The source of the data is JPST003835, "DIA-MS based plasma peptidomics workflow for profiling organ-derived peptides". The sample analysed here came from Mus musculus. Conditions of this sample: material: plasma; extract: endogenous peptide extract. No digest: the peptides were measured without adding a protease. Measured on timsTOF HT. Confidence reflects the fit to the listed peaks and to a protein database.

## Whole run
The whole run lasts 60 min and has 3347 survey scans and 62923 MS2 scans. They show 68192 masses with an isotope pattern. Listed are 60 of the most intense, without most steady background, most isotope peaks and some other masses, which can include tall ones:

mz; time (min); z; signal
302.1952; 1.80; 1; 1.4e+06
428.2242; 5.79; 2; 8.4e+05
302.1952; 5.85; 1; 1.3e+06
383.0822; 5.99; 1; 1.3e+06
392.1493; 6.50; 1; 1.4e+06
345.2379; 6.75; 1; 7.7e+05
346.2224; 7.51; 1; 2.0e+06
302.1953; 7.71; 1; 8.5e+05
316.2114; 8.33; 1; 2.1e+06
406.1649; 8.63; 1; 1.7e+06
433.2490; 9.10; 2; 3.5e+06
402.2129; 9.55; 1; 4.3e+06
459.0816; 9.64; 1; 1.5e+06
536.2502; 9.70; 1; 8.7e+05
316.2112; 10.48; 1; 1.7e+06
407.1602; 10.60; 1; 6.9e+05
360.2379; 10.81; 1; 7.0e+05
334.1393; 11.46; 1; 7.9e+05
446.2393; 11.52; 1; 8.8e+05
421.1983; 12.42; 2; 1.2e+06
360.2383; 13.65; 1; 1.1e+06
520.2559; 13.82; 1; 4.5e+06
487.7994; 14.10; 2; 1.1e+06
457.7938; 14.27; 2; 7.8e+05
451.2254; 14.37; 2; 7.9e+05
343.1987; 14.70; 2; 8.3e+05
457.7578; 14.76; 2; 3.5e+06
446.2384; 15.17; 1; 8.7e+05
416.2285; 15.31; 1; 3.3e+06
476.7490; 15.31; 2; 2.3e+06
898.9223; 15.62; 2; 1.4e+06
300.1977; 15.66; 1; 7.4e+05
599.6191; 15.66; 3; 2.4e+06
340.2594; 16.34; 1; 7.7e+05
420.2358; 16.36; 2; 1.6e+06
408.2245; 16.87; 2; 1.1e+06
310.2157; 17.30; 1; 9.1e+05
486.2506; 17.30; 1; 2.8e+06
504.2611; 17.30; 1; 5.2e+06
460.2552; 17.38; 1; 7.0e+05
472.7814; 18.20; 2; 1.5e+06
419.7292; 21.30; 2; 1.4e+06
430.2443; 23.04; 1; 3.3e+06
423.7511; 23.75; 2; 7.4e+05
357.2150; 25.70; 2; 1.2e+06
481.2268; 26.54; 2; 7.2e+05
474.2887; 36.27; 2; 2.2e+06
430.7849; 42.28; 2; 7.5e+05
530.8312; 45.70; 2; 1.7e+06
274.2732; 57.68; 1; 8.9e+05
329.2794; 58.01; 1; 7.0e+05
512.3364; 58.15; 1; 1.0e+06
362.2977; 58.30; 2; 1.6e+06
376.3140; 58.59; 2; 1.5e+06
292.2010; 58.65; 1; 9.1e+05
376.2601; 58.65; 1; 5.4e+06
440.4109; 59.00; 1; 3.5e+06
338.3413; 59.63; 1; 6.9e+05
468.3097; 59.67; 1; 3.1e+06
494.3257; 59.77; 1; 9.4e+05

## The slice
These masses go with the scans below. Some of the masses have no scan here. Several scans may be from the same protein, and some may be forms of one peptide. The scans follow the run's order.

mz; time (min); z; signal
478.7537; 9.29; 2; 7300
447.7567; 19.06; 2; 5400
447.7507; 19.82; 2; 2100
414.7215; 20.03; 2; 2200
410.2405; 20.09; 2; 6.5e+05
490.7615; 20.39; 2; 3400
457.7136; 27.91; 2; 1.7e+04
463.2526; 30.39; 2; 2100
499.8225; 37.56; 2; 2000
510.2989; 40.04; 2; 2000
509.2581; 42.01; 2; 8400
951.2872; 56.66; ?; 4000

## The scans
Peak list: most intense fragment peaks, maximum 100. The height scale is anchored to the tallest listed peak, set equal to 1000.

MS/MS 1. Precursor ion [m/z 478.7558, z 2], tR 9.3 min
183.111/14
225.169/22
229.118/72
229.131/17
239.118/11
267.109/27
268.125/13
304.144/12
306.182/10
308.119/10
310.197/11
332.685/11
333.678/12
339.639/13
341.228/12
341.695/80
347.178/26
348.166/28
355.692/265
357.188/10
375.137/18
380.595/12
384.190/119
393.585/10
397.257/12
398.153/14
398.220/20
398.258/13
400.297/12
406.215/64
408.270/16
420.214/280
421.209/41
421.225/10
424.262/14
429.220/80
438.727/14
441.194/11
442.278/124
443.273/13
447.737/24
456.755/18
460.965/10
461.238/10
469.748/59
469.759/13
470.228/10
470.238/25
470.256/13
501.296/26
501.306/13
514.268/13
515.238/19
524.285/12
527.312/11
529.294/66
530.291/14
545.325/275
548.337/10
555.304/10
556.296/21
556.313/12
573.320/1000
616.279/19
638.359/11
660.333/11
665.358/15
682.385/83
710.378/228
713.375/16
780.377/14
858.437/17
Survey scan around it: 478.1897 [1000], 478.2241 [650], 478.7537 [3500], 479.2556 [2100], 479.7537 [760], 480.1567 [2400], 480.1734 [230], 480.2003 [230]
First choice: RIATMHEV - very high, 98%
Protein: Elongation factor G, mitochondrial (Gfm1, Q8K0D5)
Ion assignments:
m/z 229.118: y(2)-18
m/z 267.109: int HE
m/z 341.228: b(3)
m/z 347.178: b(6)-17^2
m/z 355.692: b(6)^2
m/z 384.190: y(3)
m/z 398.153: int MHE
m/z 420.214: b(7)^2
m/z 424.262: b(4)-18
m/z 441.194: int ATMH
m/z 442.278: b(4)
m/z 469.748: precursor-18^2
m/z 470.238: precursor-17^2
m/z 545.325: a(5)
m/z 555.304: b(5)-18
m/z 556.296: b(5)-17
m/z 573.320: b(5)
m/z 616.279: y(5)
m/z 682.385: a(6)
m/z 710.378: b(6)

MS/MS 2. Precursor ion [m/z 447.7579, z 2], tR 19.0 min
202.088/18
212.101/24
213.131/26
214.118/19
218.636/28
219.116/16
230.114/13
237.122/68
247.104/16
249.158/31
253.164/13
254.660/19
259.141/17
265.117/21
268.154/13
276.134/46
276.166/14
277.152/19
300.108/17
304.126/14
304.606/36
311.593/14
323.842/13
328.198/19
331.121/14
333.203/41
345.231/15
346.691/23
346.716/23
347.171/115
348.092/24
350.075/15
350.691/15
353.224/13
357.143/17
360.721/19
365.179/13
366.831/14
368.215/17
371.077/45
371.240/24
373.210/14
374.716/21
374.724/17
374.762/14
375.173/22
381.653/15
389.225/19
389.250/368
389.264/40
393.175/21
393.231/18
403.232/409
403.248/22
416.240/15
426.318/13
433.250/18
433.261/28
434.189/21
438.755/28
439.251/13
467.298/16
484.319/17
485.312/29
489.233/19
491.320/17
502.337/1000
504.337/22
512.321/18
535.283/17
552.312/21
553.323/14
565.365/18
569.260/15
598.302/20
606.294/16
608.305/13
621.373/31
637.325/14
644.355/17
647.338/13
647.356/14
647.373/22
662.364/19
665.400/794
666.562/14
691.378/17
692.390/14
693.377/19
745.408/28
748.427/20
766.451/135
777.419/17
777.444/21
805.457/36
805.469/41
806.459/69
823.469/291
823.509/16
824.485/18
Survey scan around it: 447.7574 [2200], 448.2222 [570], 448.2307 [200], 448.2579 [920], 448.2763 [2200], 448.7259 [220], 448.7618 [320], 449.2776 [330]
First choice: AGTYIRTL - very high, 99%
Protein: H/ACA ribonucleoprotein complex subunit DKC1 (Dkc1, Q9ESX5)
Ion assignments:
m/z 212.101: b(3)-18
m/z 230.114: b(3)
m/z 237.122: int TY-28
m/z 265.117: int TY
m/z 333.203: y(5)^2
m/z 371.240: y(3)-18
m/z 374.724: y(6)-18^2
m/z 389.250: y(3)
m/z 393.175: b(4)
m/z 403.232: y(7)-18^2
m/z 438.755: precursor-18^2
m/z 485.312: y(4)-17
m/z 502.337: y(4)
m/z 644.355: b(6)-18
m/z 662.364: b(6)
m/z 665.400: y(5)
m/z 766.451: y(6)
m/z 805.457: y(7)-18
m/z 823.469: y(7)

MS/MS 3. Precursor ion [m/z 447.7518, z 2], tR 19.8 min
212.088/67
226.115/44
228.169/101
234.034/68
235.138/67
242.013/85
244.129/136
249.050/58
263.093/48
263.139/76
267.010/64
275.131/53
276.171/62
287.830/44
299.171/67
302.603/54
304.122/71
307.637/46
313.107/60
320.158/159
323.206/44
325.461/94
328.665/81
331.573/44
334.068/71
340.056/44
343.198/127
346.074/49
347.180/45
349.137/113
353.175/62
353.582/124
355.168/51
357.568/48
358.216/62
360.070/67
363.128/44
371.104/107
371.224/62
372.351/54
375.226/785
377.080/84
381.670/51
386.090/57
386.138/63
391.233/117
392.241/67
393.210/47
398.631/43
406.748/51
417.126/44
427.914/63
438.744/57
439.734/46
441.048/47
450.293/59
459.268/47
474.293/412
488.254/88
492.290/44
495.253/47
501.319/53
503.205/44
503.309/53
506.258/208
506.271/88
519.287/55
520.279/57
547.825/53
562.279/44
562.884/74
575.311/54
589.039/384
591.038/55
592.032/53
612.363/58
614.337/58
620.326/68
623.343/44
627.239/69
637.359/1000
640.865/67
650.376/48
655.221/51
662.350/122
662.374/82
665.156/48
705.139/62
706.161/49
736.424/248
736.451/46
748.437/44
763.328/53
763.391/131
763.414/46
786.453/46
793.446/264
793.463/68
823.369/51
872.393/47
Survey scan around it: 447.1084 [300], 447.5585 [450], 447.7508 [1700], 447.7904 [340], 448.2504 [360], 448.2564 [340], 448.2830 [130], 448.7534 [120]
First choice: TGVYVKDL - very high, 99%
Protein: Kinesin-like protein KIF3B (Kif3b, Q61771)
Ion assignments:
m/z 343.198: int VKD
m/z 375.226: y(3)
m/z 391.233: int YVK
m/z 438.744: precursor-18^2
m/z 474.293: y(4)
m/z 520.279: b(5)
m/z 620.326: y(5)-17
m/z 637.359: y(5)
m/z 736.424: y(6)
m/z 763.391: b(7)
m/z 793.446: y(7)

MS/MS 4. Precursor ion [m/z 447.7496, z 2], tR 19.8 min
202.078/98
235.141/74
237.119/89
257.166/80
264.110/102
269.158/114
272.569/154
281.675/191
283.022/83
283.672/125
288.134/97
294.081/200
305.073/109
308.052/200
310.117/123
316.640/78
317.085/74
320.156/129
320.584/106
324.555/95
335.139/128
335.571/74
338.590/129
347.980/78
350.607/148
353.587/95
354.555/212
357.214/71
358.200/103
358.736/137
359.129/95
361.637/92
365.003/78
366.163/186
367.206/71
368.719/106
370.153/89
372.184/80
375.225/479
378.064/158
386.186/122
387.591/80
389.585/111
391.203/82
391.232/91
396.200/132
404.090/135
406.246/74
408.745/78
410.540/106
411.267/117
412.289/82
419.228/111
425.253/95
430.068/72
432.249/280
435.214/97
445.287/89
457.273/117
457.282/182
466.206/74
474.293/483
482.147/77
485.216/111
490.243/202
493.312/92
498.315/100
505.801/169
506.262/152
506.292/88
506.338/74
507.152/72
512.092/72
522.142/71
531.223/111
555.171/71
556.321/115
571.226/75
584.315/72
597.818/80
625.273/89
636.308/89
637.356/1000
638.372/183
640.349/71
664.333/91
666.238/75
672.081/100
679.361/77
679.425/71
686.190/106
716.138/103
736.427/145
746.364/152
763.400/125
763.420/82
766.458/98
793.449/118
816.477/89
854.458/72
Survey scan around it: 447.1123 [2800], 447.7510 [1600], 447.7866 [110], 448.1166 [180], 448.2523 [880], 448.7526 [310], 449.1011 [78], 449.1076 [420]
The same precursor as scan 3 and at about the same time. Recurring here: scan 3's b(7), y(3), y(4), y(5), y(6) and y(7).
First choice: TGVYVKDL - very high, 99%
Protein: Kinesin-like protein KIF3B (Kif3b, Q61771)
Ion assignments:
m/z 357.214: y(3)-18
m/z 358.200: y(3)-17
m/z 368.719: y(6)^2
m/z 375.225: y(3)
m/z 391.232: int YVK
m/z 419.228: int GVYV
m/z 474.293: y(4)
m/z 506.262: int YVKD
m/z 637.356: y(5)
m/z 736.427: y(6)
m/z 763.400: b(7)
m/z 793.449: y(7)

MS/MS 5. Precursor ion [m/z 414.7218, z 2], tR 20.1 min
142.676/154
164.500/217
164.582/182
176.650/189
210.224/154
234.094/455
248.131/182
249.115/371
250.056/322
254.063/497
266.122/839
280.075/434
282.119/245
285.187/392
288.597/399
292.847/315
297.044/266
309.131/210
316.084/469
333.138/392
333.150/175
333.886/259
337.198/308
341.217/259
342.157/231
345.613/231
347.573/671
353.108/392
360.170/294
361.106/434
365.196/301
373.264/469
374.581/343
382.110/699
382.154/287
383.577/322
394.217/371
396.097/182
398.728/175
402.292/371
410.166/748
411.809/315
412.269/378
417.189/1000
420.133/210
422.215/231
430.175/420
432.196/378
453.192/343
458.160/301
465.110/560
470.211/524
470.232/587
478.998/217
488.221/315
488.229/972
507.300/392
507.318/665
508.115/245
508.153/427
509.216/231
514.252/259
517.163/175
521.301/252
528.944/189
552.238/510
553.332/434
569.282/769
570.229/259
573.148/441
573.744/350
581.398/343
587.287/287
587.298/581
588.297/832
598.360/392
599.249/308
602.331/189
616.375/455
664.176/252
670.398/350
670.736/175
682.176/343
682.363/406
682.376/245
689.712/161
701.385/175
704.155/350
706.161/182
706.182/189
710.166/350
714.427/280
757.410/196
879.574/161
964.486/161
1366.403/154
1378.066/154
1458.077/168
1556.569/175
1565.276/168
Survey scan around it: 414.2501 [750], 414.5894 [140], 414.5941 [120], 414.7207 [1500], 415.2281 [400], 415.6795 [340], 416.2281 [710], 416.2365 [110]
First choice: AGLVAGHGF - high, 90%
Protein: Peroxisomal succinyl-coenzyme A thioesterase (Acot4, Q8BWN8)
Ion assignments:
m/z 341.217: b(4)
m/z 342.157: y(3)-18
m/z 360.170: y(3)
m/z 417.189: y(4)
m/z 488.229: y(5)
m/z 587.298: y(6)
m/z 757.410: y(8)

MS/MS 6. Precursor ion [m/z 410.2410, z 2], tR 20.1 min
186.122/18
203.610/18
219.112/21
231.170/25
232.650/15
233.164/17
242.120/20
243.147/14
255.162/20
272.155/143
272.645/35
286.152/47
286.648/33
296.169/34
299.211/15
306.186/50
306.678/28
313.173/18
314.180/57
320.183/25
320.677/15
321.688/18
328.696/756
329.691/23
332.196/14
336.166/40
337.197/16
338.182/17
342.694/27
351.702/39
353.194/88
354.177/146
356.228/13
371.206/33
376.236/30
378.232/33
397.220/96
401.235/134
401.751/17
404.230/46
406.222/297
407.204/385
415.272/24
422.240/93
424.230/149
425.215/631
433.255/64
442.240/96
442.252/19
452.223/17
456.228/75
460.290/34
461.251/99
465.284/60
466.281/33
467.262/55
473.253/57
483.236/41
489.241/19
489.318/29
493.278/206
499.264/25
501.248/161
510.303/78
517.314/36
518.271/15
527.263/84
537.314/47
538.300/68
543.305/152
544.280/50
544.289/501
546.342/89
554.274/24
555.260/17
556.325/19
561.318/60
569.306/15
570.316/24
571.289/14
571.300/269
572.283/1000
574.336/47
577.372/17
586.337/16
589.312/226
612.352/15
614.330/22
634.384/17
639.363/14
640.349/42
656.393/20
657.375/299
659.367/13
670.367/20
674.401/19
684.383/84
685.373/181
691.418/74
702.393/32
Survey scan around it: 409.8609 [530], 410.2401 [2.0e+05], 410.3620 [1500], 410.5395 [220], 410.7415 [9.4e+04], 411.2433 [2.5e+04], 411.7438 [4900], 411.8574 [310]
First choice: QGGKAFIV - very high, 99%
Protein: Glutathione S-transferase P 1 (Gstp1, P19157) (or a close relative)
Ion assignments:
m/z 231.170: y(2)
m/z 243.147: int GGK
m/z 286.152: b(6)-18^2
m/z 286.648: b(6)-17^2
m/z 314.180: int GGKA
m/z 332.196: int AFI
m/z 342.694: b(7)-18^2
m/z 351.702: b(7)^2
m/z 353.194: b(4)-18
m/z 354.177: b(4)-17
m/z 371.206: b(4)
m/z 378.232: y(3)
m/z 401.235: precursor-18^2
m/z 404.230: int GKAF
m/z 424.230: b(5)-18
m/z 425.215: b(5)-17
m/z 442.240: b(5)
m/z 460.290: int KAFI
m/z 561.318: a(6)
m/z 571.300: b(6)-18
m/z 572.283: b(6)-17
m/z 577.372: y(5)
m/z 589.312: b(6)
m/z 634.384: y(6)
m/z 674.401: a(7)
m/z 684.383: b(7)-18
m/z 685.373: b(7)-17
m/z 691.418: y(7)
m/z 702.393: b(7)

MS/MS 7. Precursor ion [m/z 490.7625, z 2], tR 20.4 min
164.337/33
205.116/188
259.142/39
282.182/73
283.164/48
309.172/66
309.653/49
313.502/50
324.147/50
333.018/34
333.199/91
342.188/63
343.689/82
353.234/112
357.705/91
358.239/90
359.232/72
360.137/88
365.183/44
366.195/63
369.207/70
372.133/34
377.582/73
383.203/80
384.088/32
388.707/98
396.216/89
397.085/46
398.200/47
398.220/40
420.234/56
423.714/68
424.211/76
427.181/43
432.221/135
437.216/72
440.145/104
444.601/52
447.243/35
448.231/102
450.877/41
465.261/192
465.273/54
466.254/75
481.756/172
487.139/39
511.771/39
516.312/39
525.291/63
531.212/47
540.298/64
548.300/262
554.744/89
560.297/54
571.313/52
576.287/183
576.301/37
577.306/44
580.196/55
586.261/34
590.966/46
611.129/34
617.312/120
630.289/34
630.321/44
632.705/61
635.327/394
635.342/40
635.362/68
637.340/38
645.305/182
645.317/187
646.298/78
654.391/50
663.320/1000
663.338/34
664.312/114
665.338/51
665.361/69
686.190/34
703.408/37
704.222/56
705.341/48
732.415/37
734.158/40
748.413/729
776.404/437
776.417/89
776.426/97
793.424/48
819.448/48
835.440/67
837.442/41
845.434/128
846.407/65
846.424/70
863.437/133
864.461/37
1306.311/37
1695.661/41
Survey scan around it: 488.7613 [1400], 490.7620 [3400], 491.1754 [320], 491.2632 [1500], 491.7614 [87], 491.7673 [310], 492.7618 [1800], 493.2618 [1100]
First choice: RGFSQSLSV - high, 85%; alternatively other - very low, 15%
Protein: Zinc-alpha-2-glycoprotein (Azgp1, Q64726)
Ion assignments:
m/z 205.116: y(2)
m/z 333.199: a(3)
m/z 388.707: b(7)^2
m/z 420.234: a(4)
m/z 423.714: b(8)-17^2
m/z 432.221: b(8)^2
m/z 448.231: b(4)
m/z 481.756: precursor-18^2
m/z 576.287: b(5)
m/z 635.327: a(6)
m/z 645.305: b(6)-18
m/z 646.298: b(6)-17
m/z 663.320: b(6)
m/z 748.413: a(7)
m/z 776.404: b(7)
m/z 835.440: a(8)
m/z 845.434: b(8)-18
m/z 846.407: b(8)-17
m/z 863.437: b(8)

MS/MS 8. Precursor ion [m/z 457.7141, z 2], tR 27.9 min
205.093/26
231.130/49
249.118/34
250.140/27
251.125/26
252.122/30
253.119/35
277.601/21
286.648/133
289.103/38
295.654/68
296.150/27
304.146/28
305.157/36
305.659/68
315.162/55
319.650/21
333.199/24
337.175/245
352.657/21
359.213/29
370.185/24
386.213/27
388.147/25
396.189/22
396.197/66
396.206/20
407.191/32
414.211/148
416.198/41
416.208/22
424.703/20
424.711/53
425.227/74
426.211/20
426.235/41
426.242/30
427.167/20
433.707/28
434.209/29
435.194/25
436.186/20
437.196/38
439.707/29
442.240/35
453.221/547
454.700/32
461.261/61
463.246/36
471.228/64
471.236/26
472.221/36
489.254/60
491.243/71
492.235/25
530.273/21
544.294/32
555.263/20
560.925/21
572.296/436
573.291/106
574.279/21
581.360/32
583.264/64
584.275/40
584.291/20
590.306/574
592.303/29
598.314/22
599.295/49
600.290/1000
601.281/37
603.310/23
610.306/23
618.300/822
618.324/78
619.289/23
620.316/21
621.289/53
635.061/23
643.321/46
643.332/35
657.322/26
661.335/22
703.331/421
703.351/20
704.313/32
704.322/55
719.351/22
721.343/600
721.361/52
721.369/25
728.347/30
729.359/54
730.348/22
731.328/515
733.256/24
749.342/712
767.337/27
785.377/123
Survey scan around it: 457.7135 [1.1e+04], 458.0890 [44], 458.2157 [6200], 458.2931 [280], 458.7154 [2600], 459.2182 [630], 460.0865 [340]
First choice: EGARGFMF - very high, 99%
Protein: Insulin-degrading enzyme (Ide, Q9JHR7)
Ion assignments:
m/z 386.213: a(4)
m/z 396.197: b(4)-18
m/z 414.211: b(4)
m/z 453.221: b(5)-18
m/z 471.228: b(5)
m/z 590.306: a(6)
m/z 600.290: b(6)-18
m/z 601.281: b(6)-17
m/z 618.300: b(6)
m/z 657.322: y(5)
m/z 721.343: a(7)
m/z 728.347: y(6)
m/z 731.328: b(7)-18
m/z 749.342: b(7)
m/z 785.377: y(7)

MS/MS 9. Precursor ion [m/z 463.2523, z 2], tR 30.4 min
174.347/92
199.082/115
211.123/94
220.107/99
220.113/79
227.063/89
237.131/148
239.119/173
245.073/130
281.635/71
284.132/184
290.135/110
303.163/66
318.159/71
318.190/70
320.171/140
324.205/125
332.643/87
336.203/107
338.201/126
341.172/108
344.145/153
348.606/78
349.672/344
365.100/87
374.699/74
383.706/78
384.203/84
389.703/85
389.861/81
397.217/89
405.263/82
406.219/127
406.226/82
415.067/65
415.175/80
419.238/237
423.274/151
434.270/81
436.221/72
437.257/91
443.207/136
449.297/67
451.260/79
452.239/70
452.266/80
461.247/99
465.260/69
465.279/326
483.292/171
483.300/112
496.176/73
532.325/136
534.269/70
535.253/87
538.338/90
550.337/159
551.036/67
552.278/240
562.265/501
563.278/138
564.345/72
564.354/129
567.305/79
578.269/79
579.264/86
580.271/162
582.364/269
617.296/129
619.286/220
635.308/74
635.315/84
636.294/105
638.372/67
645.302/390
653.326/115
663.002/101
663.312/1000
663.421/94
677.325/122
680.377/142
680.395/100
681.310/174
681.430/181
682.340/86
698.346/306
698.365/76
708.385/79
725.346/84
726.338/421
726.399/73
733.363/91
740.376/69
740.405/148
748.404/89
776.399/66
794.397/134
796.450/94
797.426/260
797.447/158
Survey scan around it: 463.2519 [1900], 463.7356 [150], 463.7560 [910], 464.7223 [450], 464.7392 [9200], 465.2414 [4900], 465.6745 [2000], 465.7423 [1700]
First choice: EDVVHTLL - very high, 99%
Protein: Protein Jumonji (Jarid2, Q62315)
Ion assignments:
m/z 227.063: b(2)-18
m/z 245.073: b(2)
m/z 281.635: b(5)-18^2
m/z 336.203: int VVH
m/z 344.145: b(3)
m/z 443.207: b(4)
m/z 451.260: int VHTL
m/z 465.279: y(4)-18
m/z 483.292: y(4)
m/z 552.278: a(5)
m/z 562.265: b(5)-18
m/z 564.354: y(5)-18
m/z 580.271: b(5)
m/z 582.364: y(5)
m/z 653.326: a(6)
m/z 663.312: b(6)-18
m/z 663.421: y(6)-18
m/z 681.310: b(6)
m/z 681.430: y(6)
m/z 776.399: b(7)-18
m/z 794.397: b(7)
m/z 796.450: y(7)

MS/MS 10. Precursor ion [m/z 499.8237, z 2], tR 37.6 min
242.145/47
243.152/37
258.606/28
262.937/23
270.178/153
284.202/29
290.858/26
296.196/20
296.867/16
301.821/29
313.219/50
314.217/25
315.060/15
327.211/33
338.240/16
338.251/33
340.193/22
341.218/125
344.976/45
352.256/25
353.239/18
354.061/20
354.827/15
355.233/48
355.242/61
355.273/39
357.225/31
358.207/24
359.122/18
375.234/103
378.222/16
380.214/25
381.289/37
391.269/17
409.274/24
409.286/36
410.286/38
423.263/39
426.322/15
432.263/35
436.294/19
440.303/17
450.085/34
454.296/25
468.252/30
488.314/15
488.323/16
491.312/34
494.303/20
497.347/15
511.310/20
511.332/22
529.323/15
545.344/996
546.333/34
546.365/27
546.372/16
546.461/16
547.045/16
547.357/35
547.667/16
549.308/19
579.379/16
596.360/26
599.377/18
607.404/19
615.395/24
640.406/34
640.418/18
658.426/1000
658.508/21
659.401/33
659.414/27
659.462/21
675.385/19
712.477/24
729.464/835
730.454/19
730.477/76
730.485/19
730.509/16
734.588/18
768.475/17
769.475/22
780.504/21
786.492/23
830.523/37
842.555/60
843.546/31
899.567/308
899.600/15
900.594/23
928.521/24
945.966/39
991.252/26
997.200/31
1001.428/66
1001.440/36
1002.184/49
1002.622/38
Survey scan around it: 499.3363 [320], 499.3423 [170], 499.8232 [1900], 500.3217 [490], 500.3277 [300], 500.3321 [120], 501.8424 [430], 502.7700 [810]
First choice: VGLALGLRSL - very high, 99%
Protein: Transmembrane protein 205 (Tmem205, Q91XE8)
Ion assignments:
m/z 270.178: b(3)
m/z 341.218: b(4)
m/z 355.233: int GLAL
m/z 357.225: y(3)-18
m/z 358.207: y(3)-17
m/z 375.234: y(3)
m/z 436.294: b(5)-18
m/z 454.296: b(5)
m/z 488.323: y(4)
m/z 491.312: precursor-17^2
m/z 511.332: b(6)
m/z 545.344: y(5)
m/z 640.418: y(6)-18
m/z 658.426: y(6)
m/z 729.464: y(7)
m/z 780.504: b(8)
m/z 842.555: y(8)
m/z 899.567: y(9)

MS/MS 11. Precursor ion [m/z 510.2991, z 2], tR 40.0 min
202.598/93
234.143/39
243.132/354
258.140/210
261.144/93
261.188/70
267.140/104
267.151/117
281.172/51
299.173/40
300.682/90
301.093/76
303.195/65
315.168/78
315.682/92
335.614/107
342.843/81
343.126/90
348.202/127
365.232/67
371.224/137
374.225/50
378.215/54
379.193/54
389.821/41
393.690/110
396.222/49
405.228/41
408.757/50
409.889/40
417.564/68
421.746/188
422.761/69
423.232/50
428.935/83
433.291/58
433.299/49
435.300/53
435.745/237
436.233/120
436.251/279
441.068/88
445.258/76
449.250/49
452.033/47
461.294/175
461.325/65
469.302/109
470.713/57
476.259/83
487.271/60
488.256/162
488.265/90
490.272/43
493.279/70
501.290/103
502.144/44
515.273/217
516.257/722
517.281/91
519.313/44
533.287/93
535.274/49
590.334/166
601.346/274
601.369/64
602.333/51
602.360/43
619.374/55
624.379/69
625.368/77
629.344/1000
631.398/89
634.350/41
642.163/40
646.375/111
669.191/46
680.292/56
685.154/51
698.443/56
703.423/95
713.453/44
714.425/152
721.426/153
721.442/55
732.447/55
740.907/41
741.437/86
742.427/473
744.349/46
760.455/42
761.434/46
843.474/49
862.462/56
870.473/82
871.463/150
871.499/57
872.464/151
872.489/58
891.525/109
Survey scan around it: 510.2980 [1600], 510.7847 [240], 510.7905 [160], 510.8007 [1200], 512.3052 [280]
First choice: QGLPHLLEL - very high, 99%
Protein: Toll-like receptor 5 (Tlr5, Q9JLF7)
Ion assignments:
m/z 243.132: y(2)-18
m/z 258.140: b(5)-18^2
m/z 261.144: y(2)
m/z 299.173: b(3)
m/z 315.168: b(6)-17^2
m/z 348.202: int LPH
m/z 371.224: b(7)-18^2
m/z 374.225: y(3)
m/z 378.215: b(4)-18
m/z 379.193: b(4)-17
m/z 396.222: b(4)
m/z 405.228: int GLPH
m/z 408.757: y(7)-18^2
m/z 435.745: b(8)-18^2
m/z 436.233: b(8)-17^2
m/z 469.302: y(4)-18
m/z 493.279: int HLLE
m/z 501.290: precursor-18^2
m/z 515.273: b(5)-18
m/z 516.257: b(5)-17
m/z 533.287: b(5)
m/z 590.334: int PHLLE
m/z 624.379: y(5)
m/z 629.344: b(6)-17
m/z 646.375: b(6)
m/z 703.423: y(6)-18
m/z 721.426: y(6)
m/z 741.437: b(7)-18
m/z 742.427: b(7)-17
m/z 870.473: b(8)-18
m/z 871.463: b(8)-17
m/z 872.464: b(8)-17 isotope
m/z 891.525: y(8)

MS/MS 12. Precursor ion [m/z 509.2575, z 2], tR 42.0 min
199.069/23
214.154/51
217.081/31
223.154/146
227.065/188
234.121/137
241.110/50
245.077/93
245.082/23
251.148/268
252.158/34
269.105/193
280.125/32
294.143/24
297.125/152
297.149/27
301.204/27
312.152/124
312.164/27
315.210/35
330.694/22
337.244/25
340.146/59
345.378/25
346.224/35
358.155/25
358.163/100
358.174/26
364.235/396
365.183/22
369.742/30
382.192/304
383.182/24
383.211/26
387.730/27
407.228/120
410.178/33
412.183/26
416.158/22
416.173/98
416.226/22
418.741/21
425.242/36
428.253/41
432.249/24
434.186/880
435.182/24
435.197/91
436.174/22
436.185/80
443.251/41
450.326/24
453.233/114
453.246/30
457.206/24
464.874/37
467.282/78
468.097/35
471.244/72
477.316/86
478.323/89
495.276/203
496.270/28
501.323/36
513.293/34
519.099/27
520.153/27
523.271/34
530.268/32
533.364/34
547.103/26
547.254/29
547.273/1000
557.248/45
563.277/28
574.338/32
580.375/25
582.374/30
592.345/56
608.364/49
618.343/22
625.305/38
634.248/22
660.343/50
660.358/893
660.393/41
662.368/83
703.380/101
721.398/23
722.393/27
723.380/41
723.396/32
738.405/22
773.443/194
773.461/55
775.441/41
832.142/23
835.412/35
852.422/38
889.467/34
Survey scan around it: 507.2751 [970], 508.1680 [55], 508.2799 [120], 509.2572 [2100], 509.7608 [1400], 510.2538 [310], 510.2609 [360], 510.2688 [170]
First choice: EDIILHMF - very high, 99%
Protein: Insulin-degrading enzyme (Ide, Q9JHR7)
Ion assignments:
m/z 217.081: a(2)
m/z 227.065: b(2)-18
m/z 241.110: int HM-28
m/z 245.077: b(2)
m/z 269.105: int HM
m/z 297.125: y(2)
m/z 340.146: b(3)-18
m/z 358.163: b(3)
m/z 364.235: int ILH
m/z 382.192: int LHM
m/z 434.186: y(3)
m/z 443.251: a(4)
m/z 453.233: b(4)-18
m/z 471.244: b(4)
m/z 477.316: int IILH
m/z 495.276: int ILHM
m/z 547.273: y(4)
m/z 660.358: y(5)
m/z 703.380: b(6)-18
m/z 721.398: b(6)
m/z 773.443: y(6)
m/z 852.422: b(7)

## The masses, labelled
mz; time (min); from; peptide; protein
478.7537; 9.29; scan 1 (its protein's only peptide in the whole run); RIATMHEV; Gfm1 (rests on one peptide)
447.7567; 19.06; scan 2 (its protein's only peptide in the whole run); AGTYIRTL; Dkc1 (rests on one peptide)
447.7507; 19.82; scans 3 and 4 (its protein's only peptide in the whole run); TGVYVKDL; Kif3b (rests on one peptide)
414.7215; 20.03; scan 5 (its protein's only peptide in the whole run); AGLVAGHGF; Acot4 (rests on one peptide)
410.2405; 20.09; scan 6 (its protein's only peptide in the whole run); QGGKAFIV; Gstp1 (or a close relative) (rests on one peptide)
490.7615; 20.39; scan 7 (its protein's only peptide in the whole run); RGFSQSLSV; Azgp1 (rests on one peptide)
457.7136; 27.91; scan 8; EGARGFMF; Ide
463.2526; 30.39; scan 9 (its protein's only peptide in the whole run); EDVVHTLL; Jarid2 (rests on one peptide)
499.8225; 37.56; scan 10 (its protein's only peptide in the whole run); VGLALGLRSL; Tmem205 (rests on one peptide)
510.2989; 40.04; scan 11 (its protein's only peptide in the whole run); QGLPHLLEL; Tlr5 (rests on one peptide)
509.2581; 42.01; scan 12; EDIILHMF; Ide
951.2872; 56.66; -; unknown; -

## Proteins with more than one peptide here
- Scans 8 and 12: 2 peptides of Insulin-degrading enzyme (Ide, Q9JHR7). These scans cover residues 365-372 and 388-395 of its 1019 residues.